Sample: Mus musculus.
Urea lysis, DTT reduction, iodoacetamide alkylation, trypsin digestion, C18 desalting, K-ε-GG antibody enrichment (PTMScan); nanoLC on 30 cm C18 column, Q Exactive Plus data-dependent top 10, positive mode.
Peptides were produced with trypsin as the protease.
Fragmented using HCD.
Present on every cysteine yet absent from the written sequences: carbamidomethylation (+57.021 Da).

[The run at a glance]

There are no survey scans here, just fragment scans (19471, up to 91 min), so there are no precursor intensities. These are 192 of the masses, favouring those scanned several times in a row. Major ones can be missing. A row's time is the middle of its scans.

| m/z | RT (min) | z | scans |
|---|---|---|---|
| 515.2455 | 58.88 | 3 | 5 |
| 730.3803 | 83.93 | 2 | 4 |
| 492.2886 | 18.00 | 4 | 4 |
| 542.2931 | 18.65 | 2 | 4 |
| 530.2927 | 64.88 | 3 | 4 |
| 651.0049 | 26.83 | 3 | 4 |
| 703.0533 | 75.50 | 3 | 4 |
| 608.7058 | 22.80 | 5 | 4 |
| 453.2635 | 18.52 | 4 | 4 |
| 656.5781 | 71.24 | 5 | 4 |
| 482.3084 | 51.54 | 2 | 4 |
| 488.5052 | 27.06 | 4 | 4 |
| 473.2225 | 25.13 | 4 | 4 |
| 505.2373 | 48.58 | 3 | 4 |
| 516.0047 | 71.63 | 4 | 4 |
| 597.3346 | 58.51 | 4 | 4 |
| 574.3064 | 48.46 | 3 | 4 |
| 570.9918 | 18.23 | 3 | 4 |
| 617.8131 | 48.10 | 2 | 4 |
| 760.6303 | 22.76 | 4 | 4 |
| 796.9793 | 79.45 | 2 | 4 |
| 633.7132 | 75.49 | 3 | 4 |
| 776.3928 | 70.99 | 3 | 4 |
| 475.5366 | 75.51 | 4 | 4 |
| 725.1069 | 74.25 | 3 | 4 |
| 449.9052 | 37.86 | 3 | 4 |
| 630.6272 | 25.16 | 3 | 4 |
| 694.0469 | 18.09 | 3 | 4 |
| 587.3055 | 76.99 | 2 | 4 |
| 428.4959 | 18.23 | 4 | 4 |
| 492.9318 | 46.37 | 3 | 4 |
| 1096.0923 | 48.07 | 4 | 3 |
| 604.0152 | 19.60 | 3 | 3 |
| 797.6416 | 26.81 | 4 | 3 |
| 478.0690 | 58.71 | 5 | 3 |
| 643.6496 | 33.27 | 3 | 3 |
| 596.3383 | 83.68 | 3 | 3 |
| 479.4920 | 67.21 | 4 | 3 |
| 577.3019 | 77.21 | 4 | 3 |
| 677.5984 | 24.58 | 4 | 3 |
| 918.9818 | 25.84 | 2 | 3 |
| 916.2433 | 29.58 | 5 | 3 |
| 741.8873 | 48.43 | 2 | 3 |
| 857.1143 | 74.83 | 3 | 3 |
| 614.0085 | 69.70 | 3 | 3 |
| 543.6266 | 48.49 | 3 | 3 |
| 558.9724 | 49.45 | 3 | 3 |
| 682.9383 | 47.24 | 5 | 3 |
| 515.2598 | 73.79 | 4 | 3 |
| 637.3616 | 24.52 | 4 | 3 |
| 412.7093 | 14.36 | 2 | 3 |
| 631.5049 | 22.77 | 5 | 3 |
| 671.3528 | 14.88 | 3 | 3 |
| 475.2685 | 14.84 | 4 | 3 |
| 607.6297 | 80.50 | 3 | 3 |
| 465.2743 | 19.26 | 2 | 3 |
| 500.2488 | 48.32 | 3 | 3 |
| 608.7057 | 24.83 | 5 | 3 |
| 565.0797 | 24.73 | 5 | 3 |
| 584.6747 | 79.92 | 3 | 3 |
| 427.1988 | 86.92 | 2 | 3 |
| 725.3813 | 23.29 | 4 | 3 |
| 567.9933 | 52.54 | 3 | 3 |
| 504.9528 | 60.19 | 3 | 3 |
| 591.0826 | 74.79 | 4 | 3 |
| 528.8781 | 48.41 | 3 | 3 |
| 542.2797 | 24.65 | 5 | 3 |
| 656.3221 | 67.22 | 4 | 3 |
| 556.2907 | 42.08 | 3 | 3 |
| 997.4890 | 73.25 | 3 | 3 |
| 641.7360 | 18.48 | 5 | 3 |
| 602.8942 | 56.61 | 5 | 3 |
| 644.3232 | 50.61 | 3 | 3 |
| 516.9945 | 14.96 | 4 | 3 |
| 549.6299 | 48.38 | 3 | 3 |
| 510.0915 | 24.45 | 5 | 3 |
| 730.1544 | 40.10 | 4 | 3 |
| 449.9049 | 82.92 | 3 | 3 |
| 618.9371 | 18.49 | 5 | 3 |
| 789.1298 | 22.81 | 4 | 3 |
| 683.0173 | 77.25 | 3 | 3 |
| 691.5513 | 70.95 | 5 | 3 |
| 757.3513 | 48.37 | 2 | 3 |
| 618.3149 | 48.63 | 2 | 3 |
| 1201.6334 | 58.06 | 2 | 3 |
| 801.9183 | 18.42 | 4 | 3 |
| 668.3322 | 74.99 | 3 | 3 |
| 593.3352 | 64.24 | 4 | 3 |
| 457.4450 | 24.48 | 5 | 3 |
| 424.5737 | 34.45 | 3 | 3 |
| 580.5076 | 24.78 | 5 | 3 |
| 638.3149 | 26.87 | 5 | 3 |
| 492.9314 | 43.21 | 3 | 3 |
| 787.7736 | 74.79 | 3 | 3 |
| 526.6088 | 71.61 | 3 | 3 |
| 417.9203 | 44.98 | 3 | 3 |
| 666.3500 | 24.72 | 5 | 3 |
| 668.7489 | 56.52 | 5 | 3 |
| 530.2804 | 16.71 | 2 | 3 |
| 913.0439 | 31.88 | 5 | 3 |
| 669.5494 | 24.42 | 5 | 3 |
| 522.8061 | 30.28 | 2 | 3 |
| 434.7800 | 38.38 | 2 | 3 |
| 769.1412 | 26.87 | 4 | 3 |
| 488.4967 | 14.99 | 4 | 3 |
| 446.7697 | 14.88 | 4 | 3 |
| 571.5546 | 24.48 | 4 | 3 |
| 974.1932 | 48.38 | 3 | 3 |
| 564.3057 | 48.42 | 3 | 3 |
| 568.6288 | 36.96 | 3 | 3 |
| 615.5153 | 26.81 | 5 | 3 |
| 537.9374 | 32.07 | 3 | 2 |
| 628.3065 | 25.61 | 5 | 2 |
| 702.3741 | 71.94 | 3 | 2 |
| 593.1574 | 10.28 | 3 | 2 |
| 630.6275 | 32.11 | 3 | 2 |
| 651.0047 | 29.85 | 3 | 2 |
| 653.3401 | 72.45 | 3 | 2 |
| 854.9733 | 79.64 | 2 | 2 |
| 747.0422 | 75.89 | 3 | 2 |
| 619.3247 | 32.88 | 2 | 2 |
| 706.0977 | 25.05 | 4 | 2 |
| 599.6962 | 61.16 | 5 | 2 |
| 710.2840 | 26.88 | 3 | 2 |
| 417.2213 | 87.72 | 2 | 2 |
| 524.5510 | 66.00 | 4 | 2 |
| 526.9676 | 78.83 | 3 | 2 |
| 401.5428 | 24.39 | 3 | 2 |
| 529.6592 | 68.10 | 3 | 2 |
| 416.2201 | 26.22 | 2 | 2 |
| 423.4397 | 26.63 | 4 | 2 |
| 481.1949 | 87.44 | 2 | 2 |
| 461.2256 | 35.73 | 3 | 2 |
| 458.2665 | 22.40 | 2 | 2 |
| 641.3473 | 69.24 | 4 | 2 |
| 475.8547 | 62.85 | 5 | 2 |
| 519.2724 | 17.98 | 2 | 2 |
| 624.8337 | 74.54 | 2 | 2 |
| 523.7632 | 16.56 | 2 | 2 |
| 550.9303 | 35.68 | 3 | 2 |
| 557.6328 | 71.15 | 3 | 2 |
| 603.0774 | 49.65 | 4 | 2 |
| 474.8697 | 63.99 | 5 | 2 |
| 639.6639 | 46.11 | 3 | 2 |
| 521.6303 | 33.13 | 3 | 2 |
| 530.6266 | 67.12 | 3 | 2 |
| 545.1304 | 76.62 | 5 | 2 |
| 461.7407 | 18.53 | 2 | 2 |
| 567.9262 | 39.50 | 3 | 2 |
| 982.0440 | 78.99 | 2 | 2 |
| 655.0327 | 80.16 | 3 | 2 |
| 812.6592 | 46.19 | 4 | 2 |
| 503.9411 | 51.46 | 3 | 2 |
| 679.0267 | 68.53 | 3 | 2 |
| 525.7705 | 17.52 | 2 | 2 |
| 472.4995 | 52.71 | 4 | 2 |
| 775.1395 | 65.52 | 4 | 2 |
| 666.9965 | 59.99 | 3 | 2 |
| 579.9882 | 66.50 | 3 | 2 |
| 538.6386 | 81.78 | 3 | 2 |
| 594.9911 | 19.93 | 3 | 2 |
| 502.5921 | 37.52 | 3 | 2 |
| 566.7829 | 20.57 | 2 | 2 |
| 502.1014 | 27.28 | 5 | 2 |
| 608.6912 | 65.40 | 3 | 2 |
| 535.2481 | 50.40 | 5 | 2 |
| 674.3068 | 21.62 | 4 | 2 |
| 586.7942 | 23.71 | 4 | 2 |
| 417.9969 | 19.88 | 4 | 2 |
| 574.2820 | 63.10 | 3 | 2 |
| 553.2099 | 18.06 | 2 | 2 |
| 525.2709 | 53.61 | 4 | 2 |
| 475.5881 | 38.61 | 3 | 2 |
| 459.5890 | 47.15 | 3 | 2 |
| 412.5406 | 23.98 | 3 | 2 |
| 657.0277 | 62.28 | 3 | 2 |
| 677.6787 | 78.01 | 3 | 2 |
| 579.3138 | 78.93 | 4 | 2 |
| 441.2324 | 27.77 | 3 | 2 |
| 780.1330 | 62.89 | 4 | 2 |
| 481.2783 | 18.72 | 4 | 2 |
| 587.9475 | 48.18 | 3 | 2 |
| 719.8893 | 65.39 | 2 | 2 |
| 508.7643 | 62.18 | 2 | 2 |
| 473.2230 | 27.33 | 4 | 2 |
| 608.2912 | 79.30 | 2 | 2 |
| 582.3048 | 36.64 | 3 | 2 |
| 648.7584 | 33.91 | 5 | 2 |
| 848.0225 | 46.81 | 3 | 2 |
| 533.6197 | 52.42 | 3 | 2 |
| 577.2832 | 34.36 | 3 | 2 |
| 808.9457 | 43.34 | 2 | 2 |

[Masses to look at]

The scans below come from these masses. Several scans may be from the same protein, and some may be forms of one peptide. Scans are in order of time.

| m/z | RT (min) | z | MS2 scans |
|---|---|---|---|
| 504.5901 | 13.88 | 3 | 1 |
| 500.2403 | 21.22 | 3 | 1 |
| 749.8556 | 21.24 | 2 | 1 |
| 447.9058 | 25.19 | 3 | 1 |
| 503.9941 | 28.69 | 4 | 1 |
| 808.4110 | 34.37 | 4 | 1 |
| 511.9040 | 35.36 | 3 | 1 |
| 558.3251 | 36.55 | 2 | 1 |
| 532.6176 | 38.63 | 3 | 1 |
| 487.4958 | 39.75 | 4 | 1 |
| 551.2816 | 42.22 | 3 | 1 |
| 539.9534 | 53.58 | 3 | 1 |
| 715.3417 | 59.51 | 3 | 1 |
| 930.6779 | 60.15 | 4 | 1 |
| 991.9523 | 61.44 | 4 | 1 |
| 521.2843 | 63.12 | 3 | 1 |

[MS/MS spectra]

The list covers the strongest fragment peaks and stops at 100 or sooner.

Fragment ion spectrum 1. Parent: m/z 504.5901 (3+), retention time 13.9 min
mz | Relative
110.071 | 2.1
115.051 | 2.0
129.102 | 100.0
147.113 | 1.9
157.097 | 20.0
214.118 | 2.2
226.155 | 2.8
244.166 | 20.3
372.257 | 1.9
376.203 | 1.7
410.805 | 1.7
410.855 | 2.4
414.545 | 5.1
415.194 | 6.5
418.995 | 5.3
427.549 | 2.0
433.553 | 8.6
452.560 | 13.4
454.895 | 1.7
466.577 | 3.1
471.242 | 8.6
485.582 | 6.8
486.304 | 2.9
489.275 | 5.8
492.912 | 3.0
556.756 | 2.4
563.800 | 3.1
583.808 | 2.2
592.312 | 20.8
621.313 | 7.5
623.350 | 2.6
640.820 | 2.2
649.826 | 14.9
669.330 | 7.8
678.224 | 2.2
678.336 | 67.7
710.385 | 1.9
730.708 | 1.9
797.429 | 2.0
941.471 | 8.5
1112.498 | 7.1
Peaks accounted for: 129.102 a2; 678.336 y12++; 592.312 y10++; 244.166 y2; 157.097 b2; 649.826 y11++; 452.560 y12+++; 433.553 y11+++; 471.242 y9++; 941.471 y9; 669.330 y12-H2O++; 485.582 y13+++; 415.194 internal-GDK[GG]; 486.304 y4; 226.155 y2-H2O; 640.820 y11-H2O++; 214.118 b3; 110.071 immonium H; 797.429 y7; 147.113 y1; 710.385 y6; 372.257 y3
Match: GVGDK[GG]GSSSHNKPK
Match confidence: confident
Protein: Ubiquitin carboxyl-terminal hydrolase CYLD (Cyld, Q80TQ2)

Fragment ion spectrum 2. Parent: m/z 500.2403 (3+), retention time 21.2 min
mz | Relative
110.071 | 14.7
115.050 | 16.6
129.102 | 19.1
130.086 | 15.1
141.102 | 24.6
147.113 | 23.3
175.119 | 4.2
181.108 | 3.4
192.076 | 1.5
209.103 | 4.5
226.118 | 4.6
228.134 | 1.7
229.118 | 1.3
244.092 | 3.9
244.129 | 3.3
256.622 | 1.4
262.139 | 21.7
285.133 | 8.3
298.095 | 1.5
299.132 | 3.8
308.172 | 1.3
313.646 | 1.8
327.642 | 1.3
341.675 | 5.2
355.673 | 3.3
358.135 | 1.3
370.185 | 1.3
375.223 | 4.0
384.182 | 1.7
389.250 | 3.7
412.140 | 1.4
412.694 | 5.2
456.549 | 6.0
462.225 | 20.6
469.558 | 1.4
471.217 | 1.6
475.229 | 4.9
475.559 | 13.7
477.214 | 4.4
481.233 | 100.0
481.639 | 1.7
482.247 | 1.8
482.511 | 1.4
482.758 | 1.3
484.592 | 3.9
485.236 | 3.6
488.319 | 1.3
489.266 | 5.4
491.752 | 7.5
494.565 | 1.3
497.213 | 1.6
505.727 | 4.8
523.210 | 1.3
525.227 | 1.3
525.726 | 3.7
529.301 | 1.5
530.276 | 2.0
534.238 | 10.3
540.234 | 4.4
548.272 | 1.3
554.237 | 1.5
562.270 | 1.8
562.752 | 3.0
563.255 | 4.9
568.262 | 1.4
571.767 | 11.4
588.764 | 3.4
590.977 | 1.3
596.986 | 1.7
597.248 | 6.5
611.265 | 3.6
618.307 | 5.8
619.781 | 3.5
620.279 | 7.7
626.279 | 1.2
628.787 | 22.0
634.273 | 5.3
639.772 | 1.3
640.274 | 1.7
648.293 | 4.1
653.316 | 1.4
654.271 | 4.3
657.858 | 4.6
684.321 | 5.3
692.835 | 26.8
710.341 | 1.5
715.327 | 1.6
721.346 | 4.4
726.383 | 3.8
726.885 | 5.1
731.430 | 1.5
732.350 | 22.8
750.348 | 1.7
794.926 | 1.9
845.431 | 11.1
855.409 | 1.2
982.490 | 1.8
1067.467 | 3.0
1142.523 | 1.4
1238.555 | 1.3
Peaks accounted for: 147.113 y1; 732.350 y6; 628.787 y10++; 262.139 y2; 129.102 y1-H2O; 130.086 y1-NH3; 110.071 immonium H; 571.767 y9++; 845.431 y7; 620.279 y10-NH3++; 491.752 y8++; 618.307 y5; 489.266 y4; 563.255 y9-NH3++; 505.727 b7++; 654.271 b4; 375.223 y3; 619.781 y10-H2O++; 244.129 y2-H2O; 562.752 b8++; 982.490 y8; 384.182 b5++; 471.217 internal-LNEN; 715.327 y6-NH3; 497.213 b7-NH3++; 554.237 b8-NH3++; 1142.523 y9; 412.140 internal-NCH; 1238.555 y10-H2O; 358.135 internal-NEN; 327.642 b4++; 494.565 p-NH3+++; 525.227 internal-NCHL; 626.279 a4
Match: K[GG]NCHLNENIDK
Match confidence: confident
Protein: Isopentenyl-diphosphate Delta-isomerase 1 (Idi1, P58044)

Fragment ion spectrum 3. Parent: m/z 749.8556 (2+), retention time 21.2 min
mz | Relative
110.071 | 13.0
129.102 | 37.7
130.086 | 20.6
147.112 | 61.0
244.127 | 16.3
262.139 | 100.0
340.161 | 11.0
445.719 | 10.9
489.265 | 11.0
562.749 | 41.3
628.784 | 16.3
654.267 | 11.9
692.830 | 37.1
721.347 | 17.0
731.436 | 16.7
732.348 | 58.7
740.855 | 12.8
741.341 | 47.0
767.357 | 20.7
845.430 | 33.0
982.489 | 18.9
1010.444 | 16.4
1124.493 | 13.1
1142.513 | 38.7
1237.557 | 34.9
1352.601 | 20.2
Same neutral mass as scan 2, at another charge and at about the same time. Recurring here: scan 2's y1, y2, y4, y6, y7, y8, y9 and y10++.
Peaks accounted for: 262.139 y2; 147.112 y1; 732.348 y6; 741.341 p-NH3++; 562.749 b8++; 1142.513 y9; 129.102 y1-H2O; 1237.557 b9; 845.430 y7; 767.357 b5; 130.086 y1-NH3; 1352.601 b10; 982.489 y8; 1010.444 b7; 244.127 y2-H2O; 628.784 y10++; 1124.493 b8; 110.071 immonium H; 740.855 p-H2O++; 654.267 b4; 489.265 y4; 340.161 b2-NH3
Match: K[GG]NCHLNENIDK
Match confidence: confident
Protein: Isopentenyl-diphosphate Delta-isomerase 1 (Idi1, P58044)

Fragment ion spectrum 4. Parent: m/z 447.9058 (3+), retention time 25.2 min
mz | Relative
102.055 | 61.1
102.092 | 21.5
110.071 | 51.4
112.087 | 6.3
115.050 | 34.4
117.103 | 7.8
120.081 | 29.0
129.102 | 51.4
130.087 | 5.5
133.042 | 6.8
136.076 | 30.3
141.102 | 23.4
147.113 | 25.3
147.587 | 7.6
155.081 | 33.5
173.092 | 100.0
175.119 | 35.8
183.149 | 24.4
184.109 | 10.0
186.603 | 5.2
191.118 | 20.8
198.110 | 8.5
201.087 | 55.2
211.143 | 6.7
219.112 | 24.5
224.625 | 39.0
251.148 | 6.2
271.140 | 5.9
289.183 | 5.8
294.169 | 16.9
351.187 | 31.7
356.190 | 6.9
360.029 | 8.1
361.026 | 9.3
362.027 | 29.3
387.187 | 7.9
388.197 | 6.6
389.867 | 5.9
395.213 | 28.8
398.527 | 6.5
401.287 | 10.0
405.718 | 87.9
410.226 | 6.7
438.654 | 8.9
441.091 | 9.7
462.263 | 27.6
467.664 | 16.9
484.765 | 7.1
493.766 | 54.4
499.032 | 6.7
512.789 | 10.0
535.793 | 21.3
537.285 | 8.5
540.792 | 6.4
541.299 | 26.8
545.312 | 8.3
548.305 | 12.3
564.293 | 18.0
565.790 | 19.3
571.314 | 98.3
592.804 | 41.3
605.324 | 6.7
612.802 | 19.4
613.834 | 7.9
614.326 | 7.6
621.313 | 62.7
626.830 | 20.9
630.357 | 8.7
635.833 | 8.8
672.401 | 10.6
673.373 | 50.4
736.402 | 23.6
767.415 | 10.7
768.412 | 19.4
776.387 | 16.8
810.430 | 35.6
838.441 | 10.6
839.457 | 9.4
Peaks accounted for: 173.092 a2; 571.314 y8++; 405.718 y5++; 102.055 immonium E; 201.087 b2; 110.071 immonium H; 673.373 y4; 175.119 y1; 810.430 y5; 120.081 immonium F; 462.263 y6++; 535.793 y7++; 626.830 y9-H2O++; 635.833 y9++; 545.312 y3; 112.087 immonium R-NH3
Match: AEAFLHQQK[GG]R
Match confidence: confident
Protein: NEDD4-binding protein 2-like 2 (N4bp2, F8VQG7)

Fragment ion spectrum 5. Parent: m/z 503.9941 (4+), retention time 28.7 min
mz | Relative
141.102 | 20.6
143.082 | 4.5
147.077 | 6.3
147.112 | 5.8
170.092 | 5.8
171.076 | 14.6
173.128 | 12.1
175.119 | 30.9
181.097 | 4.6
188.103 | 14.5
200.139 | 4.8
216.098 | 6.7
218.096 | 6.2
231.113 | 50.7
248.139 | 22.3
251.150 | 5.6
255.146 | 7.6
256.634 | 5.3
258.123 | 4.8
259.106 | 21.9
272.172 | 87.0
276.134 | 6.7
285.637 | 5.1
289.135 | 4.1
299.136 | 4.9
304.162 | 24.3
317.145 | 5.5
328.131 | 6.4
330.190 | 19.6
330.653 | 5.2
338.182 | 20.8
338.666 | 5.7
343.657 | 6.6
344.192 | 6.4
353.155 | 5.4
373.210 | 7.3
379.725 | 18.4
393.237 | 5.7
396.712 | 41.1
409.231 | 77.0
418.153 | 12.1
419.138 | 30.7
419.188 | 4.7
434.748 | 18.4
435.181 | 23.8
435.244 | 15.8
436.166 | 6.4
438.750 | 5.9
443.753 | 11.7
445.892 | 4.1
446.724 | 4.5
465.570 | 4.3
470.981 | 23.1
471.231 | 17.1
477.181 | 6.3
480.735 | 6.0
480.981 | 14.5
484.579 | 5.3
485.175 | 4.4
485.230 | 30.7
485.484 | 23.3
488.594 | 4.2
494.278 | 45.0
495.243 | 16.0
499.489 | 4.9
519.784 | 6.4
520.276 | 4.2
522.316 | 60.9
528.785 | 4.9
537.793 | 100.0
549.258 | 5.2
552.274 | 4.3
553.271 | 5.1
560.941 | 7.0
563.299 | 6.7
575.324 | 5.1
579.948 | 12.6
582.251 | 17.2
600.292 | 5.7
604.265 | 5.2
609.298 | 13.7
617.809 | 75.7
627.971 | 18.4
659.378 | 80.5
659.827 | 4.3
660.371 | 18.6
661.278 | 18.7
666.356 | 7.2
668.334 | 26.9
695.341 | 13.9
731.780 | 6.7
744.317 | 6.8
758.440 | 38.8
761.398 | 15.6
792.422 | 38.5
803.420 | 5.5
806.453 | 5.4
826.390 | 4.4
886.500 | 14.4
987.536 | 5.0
Peaks accounted for: 537.793 y9++; 272.172 y2; 659.378 y5; 409.231 y3; 617.809 y10++; 522.316 y4; 494.278 y8++; 758.440 y6; 175.119 y1; 419.138 b3-NH3; 668.334 y11++; 248.139 a2; 259.106 b2-NH3; 330.190 y5++; 661.278 b4-NH3; 379.725 y6++; 435.244 y7-NH3++; 886.500 y7; 609.298 y10-NH3++; 579.948 y13+++; 418.153 b3-H2O; 443.753 y7++; 255.146 y2-NH3; 276.134 b2; 436.166 b3; 344.192 internal-K[GG]T; 251.150 internal-HL; 317.145 internal-STQ; 330.653 b4-H2O++; 299.136 internal-STQ-H2O; 528.785 y9-H2O++; 499.489 p-H2O++++; 258.123 b2-H2O; 659.827 y11-NH3++; 445.892 y11+++
Match: QFCK[GG]TCSTQVHLHPR
Match confidence: confident
Protein: Ubiquitin carboxyl-terminal hydrolase CYLD (Cyld, Q80TQ2)

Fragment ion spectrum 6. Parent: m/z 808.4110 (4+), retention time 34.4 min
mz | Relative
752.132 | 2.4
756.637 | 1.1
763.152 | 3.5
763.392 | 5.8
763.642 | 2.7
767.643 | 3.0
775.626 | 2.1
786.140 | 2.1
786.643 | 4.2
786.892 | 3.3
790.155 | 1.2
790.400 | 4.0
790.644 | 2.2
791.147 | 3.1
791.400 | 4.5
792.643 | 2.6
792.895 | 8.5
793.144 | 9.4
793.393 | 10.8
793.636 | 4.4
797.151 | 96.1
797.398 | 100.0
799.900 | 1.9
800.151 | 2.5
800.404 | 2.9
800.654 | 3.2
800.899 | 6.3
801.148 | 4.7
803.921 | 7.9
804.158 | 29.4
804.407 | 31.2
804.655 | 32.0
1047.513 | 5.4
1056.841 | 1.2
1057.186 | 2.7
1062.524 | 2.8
Peaks accounted for: nothing assigned
Match: unknown

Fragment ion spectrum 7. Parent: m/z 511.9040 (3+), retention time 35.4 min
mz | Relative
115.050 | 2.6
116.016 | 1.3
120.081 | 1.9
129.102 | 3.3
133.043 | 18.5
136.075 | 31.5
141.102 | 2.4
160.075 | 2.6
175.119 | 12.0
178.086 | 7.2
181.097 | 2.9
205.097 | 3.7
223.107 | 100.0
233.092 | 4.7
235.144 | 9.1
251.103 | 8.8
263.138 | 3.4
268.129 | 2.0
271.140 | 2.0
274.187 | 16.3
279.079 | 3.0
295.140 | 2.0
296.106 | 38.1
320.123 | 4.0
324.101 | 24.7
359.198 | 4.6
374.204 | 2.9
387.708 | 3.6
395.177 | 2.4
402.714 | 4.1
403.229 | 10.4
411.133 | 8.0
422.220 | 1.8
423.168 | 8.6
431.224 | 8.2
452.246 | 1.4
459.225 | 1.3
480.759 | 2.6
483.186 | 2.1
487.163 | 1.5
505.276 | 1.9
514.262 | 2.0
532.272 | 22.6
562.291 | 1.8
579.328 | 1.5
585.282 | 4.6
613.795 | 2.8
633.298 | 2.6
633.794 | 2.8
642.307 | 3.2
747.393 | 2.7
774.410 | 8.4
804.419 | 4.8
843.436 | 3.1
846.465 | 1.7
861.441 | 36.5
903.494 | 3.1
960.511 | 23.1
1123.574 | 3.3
Peaks accounted for: 223.107 a2; 296.106 internal-YC-CO; 861.441 y6; 136.075 immonium Y; 324.101 internal-YC; 960.511 y7; 532.272 y4; 133.043 immonium C(cam); 274.187 y2; 175.119 y1; 403.229 y3; 235.144 internal-YV-CO; 251.103 b2; 423.168 internal-CYV; 774.410 y5; 431.224 y6++; 411.133 b3; 233.092 b2-H2O; 387.708 y5++; 263.138 internal-YV; 1123.574 y8; 642.307 y9++; 843.436 y6-H2O; 633.794 y9-NH3++; 480.759 y7++; 633.298 y9-H2O++; 514.262 y4-H2O; 422.220 y6-H2O++; 562.291 y8++; 487.163 internal-YCY
Match: SYCYVSK[GG]EEVR
Match confidence: confident
Protein: Isopentenyl-diphosphate Delta-isomerase 1 (Idi1, P58044)

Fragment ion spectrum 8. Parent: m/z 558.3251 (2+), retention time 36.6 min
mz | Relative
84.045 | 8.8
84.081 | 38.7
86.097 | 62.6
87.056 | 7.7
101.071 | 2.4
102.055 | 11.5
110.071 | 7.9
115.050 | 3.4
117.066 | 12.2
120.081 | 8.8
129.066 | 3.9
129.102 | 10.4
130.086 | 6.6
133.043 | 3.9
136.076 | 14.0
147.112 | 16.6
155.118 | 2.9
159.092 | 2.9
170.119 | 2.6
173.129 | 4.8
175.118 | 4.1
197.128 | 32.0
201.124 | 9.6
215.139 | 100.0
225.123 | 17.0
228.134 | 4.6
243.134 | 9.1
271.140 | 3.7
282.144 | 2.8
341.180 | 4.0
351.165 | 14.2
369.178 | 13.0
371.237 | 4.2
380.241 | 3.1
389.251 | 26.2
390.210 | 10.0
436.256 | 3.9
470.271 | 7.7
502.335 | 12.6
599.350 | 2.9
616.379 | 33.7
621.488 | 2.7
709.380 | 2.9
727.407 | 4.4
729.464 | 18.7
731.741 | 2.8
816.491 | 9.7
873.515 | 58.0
Peaks accounted for: 215.139 a2; 86.097 immonium L/I; 873.515 y7; 84.081 immonium K-NH3; 616.379 y4; 389.251 y2; 729.464 y5; 225.123 b2-H2O; 147.112 y1; 369.178 b4-H2O; 502.335 y3; 102.055 a1; 129.102 y1-H2O; 816.491 y6; 201.124 internal-SI; 243.134 b2; 84.045 immonium E-H2O; 470.271 internal-NLK[GG]; 87.056 immonium N; 130.086 y1-NH3; 173.129 internal-SI-CO; 228.134 internal-IN; 371.237 y2-H2O; 599.350 y4-NH3; 282.144 b3-H2O
Match: EIGSINLK[GG]K
Match confidence: confident
Protein: Translocation protein SEC63 homolog (Sec63, Q8VHE0)

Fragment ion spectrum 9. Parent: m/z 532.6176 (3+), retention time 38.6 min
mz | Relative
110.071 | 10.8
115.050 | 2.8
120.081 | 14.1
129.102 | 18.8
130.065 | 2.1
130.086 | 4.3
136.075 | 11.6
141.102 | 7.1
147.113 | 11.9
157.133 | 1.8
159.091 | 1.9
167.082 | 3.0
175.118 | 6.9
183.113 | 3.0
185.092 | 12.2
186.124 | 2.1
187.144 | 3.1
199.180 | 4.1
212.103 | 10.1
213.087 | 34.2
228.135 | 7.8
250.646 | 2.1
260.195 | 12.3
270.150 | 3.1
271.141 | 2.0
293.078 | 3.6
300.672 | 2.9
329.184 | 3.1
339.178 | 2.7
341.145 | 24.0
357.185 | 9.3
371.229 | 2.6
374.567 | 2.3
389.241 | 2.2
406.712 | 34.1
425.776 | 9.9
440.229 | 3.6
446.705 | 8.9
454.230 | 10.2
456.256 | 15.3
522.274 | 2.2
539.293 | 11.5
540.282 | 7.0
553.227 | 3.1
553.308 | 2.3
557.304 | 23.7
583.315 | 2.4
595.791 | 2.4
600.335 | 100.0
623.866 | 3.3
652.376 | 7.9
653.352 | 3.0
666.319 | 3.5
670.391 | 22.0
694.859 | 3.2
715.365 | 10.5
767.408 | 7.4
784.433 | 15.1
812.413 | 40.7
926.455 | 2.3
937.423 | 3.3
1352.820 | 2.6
Peaks accounted for: 600.335 y5; 812.413 y7; 213.087 internal-PD; 406.712 y7++; 341.145 internal-PNE; 557.304 b4; 670.391 b5; 129.102 y1-H2O; 456.256 b3; 784.433 b6; 260.195 y2; 185.092 internal-PD-CO; 147.113 y1; 539.293 b4-H2O; 715.365 y6; 454.230 internal-PNEI; 212.103 internal-NP; 357.185 b2; 652.376 b5-H2O; 228.135 internal-LN; 767.408 b6-NH3; 540.282 b4-NH3; 130.086 y1-NH3; 553.227 internal-PDPNE; 270.150 b4-H2O++; 329.184 internal-TLN; 653.352 b5-NH3; 300.672 y5++; 339.178 b2-H2O; 371.229 y3-H2O; 595.791 b10-NH3++; 583.315 y5-NH3; 926.455 y8; 389.241 y3
Match: K[GG]NVTLNPDPNEIK
Match confidence: confident
Protein: Isopentenyl-diphosphate Delta-isomerase 1 (Idi1, P58044)

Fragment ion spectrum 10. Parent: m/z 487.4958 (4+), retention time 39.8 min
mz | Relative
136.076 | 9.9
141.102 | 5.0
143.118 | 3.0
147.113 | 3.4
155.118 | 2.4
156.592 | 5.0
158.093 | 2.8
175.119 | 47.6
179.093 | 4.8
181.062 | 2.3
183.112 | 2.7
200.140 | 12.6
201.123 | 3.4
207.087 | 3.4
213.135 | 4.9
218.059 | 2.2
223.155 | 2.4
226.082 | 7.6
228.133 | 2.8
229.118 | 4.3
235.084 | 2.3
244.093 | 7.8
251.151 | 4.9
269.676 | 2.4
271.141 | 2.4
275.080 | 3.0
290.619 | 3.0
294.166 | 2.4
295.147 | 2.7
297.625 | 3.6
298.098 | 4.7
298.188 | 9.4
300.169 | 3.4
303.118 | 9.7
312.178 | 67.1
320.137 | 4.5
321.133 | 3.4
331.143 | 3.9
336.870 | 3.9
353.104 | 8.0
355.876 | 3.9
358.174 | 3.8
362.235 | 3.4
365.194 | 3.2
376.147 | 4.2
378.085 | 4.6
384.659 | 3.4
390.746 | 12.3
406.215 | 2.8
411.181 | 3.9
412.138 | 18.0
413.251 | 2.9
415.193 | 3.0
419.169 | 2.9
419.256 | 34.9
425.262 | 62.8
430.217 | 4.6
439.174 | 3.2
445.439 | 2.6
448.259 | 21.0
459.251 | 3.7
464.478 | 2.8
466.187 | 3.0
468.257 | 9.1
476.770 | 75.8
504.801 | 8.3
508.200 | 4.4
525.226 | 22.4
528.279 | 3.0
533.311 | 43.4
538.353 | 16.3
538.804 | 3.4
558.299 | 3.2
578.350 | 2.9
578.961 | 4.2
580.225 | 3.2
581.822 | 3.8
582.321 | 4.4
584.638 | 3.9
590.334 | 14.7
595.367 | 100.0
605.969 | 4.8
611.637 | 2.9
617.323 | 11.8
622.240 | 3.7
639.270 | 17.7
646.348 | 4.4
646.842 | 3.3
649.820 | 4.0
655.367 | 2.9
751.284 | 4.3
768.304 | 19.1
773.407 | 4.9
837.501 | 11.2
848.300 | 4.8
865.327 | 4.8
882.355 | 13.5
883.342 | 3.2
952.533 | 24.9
Peaks accounted for: 595.367 y5; 476.770 y7++; 312.178 y2; 425.262 y3; 175.119 y1; 533.311 y8++; 419.256 y6++; 952.533 y7; 525.226 b4; 768.304 b6; 412.138 b3; 639.270 b5; 590.334 y9++; 882.355 b7; 200.140 internal-LN-CO; 837.501 y6; 298.188 y5++; 468.257 y7-NH3++; 244.093 internal-NE; 226.082 internal-NE-H2O; 156.592 y2++; 213.135 y3++; 251.151 internal-HL; 865.327 b7-NH3; 298.098 internal-CH; 320.137 b5++; 582.321 y9-NH3++ isotope; 508.200 b4-NH3; 751.284 b6-NH3; 229.118 internal-ID; 376.147 b6-NH3++; 411.181 internal-CHL; 355.876 y8+++; 358.174 internal-DK[GG]; 581.822 y9-NH3++; 622.240 b5-NH3; 201.123 internal-ID-CO; 300.169 internal-K[GG]G; 384.659 b6++; 558.299 y13+++; 365.194 internal-HLN; 415.193 internal-DK[GG]G; 528.279 internal-IDK[GG]G; 275.080 b2; 413.251 internal-K[GG]GL; 158.093 y1-NH3; 228.133 internal-LN; 294.166 y2-H2O; 223.155 internal-HL-CO; 269.676 y4++
Match: NCHLNENIDK[GG]GLLHR
Match confidence: confident
Protein: Isopentenyl-diphosphate Delta-isomerase 1 (Idi1, P58044)

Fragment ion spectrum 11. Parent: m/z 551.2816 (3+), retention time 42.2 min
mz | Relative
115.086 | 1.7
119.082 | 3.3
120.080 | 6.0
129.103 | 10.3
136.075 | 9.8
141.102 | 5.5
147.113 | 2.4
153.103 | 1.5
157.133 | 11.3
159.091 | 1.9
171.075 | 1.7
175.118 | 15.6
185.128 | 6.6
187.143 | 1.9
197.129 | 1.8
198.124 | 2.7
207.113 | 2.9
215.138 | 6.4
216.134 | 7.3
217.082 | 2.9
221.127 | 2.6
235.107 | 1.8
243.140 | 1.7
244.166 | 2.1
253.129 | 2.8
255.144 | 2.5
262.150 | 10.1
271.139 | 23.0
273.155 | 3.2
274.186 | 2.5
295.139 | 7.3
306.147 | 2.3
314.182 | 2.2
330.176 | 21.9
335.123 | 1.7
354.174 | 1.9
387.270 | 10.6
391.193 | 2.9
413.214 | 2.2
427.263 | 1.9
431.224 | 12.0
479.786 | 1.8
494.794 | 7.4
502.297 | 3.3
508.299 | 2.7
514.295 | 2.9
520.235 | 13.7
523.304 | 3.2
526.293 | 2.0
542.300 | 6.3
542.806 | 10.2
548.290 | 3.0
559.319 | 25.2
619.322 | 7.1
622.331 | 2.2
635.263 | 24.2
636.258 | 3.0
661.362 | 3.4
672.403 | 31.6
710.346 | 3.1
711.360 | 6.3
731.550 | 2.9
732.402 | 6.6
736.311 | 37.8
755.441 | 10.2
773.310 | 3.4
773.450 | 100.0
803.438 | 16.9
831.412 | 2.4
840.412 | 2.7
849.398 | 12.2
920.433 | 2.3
Peaks accounted for: 736.311 y6; 635.263 y5; 803.438 b7; 175.118 y1; 520.235 y4; 849.398 y7; 157.133 a2; 262.150 y2; 136.075 immonium Y; 732.402 b6; 185.128 b2; 661.362 b5; 391.193 y3; 920.433 y8; 427.263 b3
Match: IAK[GG]AYAALTDEESR
Match confidence: confident
Protein: Translocation protein SEC63 homolog (Sec63, Q8VHE0)

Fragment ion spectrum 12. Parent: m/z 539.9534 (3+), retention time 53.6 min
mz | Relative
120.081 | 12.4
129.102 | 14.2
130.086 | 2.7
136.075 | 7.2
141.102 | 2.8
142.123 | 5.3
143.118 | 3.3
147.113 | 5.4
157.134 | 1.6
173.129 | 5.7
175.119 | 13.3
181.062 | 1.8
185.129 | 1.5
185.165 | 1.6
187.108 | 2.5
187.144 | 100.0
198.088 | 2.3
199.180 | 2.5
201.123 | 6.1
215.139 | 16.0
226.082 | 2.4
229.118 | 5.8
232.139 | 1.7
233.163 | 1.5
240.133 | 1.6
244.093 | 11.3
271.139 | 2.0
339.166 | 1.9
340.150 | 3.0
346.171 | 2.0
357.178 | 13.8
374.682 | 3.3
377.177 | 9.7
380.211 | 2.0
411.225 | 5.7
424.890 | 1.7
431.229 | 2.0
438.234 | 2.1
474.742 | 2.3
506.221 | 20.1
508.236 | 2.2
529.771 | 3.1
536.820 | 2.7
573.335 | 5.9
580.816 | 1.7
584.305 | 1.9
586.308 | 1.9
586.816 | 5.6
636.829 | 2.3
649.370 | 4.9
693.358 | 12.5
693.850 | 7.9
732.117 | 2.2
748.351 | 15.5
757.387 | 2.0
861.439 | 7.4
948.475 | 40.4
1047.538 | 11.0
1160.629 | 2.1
Peaks accounted for: 187.144 a2; 948.475 y7; 506.221 y4; 215.139 b2; 748.351 y5; 357.178 internal-IQD; 175.119 y1; 693.358 y11-H2O++; 244.093 internal-QD; 1047.538 y8; 377.177 y3; 693.850 y11-NH3++; 861.439 y6; 201.123 internal-SL; 229.118 internal-DL; 173.129 internal-SL-CO; 374.682 y5++; 187.108 internal-VS; 474.742 y7++; 1160.629 y9; 431.229 y6++; 580.816 y9++
Match: TIQDLVSLK[GG]ESDR
Match confidence: confident
Protein: Translocation protein SEC63 homolog (Sec63, Q8VHE0)

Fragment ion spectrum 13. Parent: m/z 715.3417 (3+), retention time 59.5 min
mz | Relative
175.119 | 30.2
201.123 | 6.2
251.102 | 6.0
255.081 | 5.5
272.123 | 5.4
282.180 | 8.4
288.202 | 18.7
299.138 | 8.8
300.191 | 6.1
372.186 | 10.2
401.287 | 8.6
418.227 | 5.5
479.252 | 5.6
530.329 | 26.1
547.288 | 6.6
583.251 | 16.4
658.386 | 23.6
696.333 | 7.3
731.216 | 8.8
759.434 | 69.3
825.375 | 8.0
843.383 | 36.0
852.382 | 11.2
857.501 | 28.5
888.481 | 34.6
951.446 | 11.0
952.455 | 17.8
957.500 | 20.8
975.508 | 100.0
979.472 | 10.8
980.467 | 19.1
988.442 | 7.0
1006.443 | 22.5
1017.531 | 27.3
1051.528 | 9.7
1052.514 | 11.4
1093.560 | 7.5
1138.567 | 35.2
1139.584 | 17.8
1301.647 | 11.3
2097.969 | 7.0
Peaks accounted for: 975.508 y8; 759.434 y6; 843.383 b6; 1138.567 y9; 888.481 y7; 175.119 y1; 530.329 y4; 658.386 y5; 1006.443 b7; 957.500 y8-H2O; 288.202 y2; 583.251 b4-H2O; 372.186 b2; 401.287 y3; 825.375 b6-H2O; 696.333 b5-H2O; 988.442 b7-H2O; 251.102 internal-YS; 479.252 y8-H2O++
Match: EK[GG]NDIEYYSETQELLR
Match confidence: confident
Protein: Ubiquitin carboxyl-terminal hydrolase CYLD (Cyld, Q80TQ2)

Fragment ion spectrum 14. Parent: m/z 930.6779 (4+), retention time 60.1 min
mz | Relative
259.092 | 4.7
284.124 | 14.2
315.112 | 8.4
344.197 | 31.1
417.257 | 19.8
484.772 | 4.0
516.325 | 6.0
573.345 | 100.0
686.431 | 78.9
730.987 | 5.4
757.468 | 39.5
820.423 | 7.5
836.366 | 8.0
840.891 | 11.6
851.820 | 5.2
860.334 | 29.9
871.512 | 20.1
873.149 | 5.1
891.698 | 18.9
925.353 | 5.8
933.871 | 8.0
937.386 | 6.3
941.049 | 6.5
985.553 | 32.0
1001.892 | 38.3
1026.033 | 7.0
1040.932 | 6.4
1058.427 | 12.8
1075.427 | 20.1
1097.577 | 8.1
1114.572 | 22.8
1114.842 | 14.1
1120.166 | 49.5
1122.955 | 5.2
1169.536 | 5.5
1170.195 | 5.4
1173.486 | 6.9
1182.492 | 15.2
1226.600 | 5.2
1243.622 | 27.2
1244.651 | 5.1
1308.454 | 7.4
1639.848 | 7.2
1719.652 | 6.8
Peaks accounted for: 573.345 y4; 686.431 y5; 1120.166 y29+++; 757.468 y6; 985.553 y8; 344.197 b3-H2O; 871.512 y7; 417.257 y2; 1182.492 b21++; 284.124 internal-PGE; 315.112 internal-PGC; 1097.577 y9-NH3; 820.423 y14++; 1639.848 y14; 1026.033 y18++; 1173.486 b21-H2O++; 1040.932 b18++; 516.325 y3; 1226.600 y10-NH3; 259.092 internal-EE; 484.772 y8-NH3++
Match: ITFPGCFTNSCCSHPLSNPGELEENNAIGVK[GG]R
Match confidence: fairly confident
Protein: Isopentenyl-diphosphate Delta-isomerase 1 (Idi1, P58044)

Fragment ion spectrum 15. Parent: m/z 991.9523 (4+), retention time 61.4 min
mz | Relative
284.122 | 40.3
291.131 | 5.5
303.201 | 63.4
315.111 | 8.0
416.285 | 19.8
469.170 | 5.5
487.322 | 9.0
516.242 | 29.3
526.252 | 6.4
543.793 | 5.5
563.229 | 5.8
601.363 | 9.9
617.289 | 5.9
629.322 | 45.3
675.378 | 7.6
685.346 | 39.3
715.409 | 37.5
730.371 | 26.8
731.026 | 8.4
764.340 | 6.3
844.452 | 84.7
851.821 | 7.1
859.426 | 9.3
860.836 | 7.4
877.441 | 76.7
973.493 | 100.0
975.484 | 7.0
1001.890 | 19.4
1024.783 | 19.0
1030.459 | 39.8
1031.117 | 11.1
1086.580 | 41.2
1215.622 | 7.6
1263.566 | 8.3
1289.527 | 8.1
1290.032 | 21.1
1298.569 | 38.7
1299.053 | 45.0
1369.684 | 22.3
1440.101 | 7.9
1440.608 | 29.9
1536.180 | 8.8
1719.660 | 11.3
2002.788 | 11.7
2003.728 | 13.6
Peaks accounted for: 973.493 y9; 844.452 y8; 877.441 b7; 303.201 y3; 629.322 b5; 1086.580 y10; 284.122 internal-PGE; 685.346 y13++; 1298.569 b22++; 715.409 y7; 516.242 b4; 730.371 b6; 1369.684 y13; 1290.032 b22-NH3++; 416.285 y4; 601.363 y6; 859.426 b7-H2O; 487.322 y5; 1536.180 y28-NH3++; 1263.566 y23++; 1289.527 b22-H2O++; 315.111 internal-PGC; 1440.101 b25++; 1215.622 y11; 526.252 internal-PGELE; 563.229 internal-PGCFT; 543.793 y10++
Match: SDAK[GG]ITFPGCFTNSCCSHPLSNPGELEENNAIGVK
Match confidence: fairly confident
Protein: Isopentenyl-diphosphate Delta-isomerase 1 (Idi1, P58044)

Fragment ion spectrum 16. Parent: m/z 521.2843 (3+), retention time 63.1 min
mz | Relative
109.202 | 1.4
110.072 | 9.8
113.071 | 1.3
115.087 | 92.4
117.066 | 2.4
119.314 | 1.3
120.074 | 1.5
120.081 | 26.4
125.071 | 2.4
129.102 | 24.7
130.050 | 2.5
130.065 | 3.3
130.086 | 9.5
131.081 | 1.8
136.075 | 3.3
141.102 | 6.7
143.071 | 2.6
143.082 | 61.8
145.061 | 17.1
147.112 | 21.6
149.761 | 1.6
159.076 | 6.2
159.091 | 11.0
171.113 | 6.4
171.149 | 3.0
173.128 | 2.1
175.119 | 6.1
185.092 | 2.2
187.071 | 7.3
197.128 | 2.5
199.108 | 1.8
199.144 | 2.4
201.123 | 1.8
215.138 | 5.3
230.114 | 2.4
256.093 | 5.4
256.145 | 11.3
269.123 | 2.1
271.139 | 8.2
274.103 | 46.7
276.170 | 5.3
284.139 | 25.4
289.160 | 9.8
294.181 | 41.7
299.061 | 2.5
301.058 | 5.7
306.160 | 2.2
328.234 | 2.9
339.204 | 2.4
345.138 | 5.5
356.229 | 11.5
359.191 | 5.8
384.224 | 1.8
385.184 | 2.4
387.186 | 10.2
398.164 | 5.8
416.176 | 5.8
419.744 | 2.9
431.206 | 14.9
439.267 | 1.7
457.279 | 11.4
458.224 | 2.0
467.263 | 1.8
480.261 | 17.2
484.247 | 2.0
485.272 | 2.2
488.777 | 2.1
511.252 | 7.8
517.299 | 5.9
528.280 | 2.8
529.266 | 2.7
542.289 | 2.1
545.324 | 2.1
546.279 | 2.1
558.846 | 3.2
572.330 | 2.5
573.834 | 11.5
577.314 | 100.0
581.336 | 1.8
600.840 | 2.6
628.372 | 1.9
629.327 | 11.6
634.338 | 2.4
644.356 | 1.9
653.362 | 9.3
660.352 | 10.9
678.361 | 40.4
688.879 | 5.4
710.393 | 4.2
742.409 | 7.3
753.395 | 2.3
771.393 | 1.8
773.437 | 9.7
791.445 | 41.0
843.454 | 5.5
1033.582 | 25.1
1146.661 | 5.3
Peaks accounted for: 577.314 y4; 115.087 a2; 143.082 b2; 274.103 internal-SGE; 294.181 y2; 791.445 y6; 678.361 y5; 120.081 immonium F; 284.139 internal-PW; 1033.582 y7; 129.102 y1-H2O; 147.112 y1; 480.261 y3; 145.061 internal-SG; 431.206 internal-PWF; 573.834 y8++; 356.229 internal-IK[GG]; 457.279 internal-K[GG]LT; 256.145 internal-PW-CO; 159.091 immonium W; 660.352 y5-H2O; 387.186 internal-SGEI; 289.160 y4++; 773.437 y6-H2O; 130.086 y1-NH3; 511.252 b6-H2O; 187.071 internal-GE; 171.113 internal-TP-CO; 159.076 internal-AS; 517.299 y7++; 416.176 b5; 398.164 b5-H2O; 345.138 internal-ASGE; 256.093 internal-SGE-H2O; 1146.661 y8; 276.170 y2-H2O; 215.138 internal-LT; 710.393 y11++; 328.234 internal-IK[GG]-CO; 529.266 b6; 197.128 internal-LT-H2O; 385.184 internal-TPW; 230.114 b3; 125.071 b2-H2O; 117.066 internal-SG-CO; 753.395 b7-H2O; 485.272 internal-EIK[GG]; 542.289 internal-GEIK[GG]; 269.123 b4-H2O; 467.263 internal-EIK[GG]-H2O; 771.393 b7; 199.108 internal-TP; 131.081 internal-AS-CO; 439.267 internal-K[GG]LT-H2O
Match: AASGEIK[GG]LTPWFK
Match confidence: confident
Protein: Isopentenyl-diphosphate Delta-isomerase 1 (Idi1, P58044)

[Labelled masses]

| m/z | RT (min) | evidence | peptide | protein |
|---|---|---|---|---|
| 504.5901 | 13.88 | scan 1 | GVGDK[GG]GSSSHNKPK | Cyld |
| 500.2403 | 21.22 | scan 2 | K[GG]NCHLNENIDK | Idi1 |
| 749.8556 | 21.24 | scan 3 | K[GG]NCHLNENIDK | Idi1 |
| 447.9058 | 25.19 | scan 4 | AEAFLHQQK[GG]R | N4bp2 |
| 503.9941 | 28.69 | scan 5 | QFCK[GG]TCSTQVHLHPR | Cyld |
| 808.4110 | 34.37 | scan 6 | unlabelled | - |
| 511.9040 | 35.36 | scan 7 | SYCYVSK[GG]EEVR | Idi1 |
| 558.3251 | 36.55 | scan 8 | EIGSINLK[GG]K | Sec63 |
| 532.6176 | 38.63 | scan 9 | K[GG]NVTLNPDPNEIK | Idi1 |
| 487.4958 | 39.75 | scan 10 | NCHLNENIDK[GG]GLLHR | Idi1 |
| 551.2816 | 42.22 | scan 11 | IAK[GG]AYAALTDEESR | Sec63 |
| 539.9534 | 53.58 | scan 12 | TIQDLVSLK[GG]ESDR | Sec63 |
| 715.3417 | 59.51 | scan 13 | EK[GG]NDIEYYSETQELLR | Cyld |
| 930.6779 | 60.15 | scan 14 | ITFPGCFTNSCCSHPLSNPGELEENNAIGVK[GG]R | Idi1 |
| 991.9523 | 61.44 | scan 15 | SDAK[GG]ITFPGCFTNSCCSHPLSNPGELEENNAIGVK | Idi1 |
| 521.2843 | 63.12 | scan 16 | AASGEIK[GG]LTPWFK | Idi1 |

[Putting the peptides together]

- Scans 1, 5 and 13: 3 peptides of Ubiquitin carboxyl-terminal hydrolase CYLD (Cyld, Q80TQ2). These scans cover residues 322-335, 622-637 and 811-825 of its 952 residues.
- Scans 2, 3, 7, 9, 10, 14, 15 and 16: 7 peptides of Isopentenyl-diphosphate Delta-isomerase 1 (Idi1, P58044). These scans cover residues 37-52, 71-106, 157-180 and 186-198 of its 227 residues.
- Scans 8, 11 and 12: 3 peptides of Translocation protein SEC63 homolog (Sec63, Q8VHE0). These scans cover residues 145-158, 280-288 and 408-420 of its 760 residues.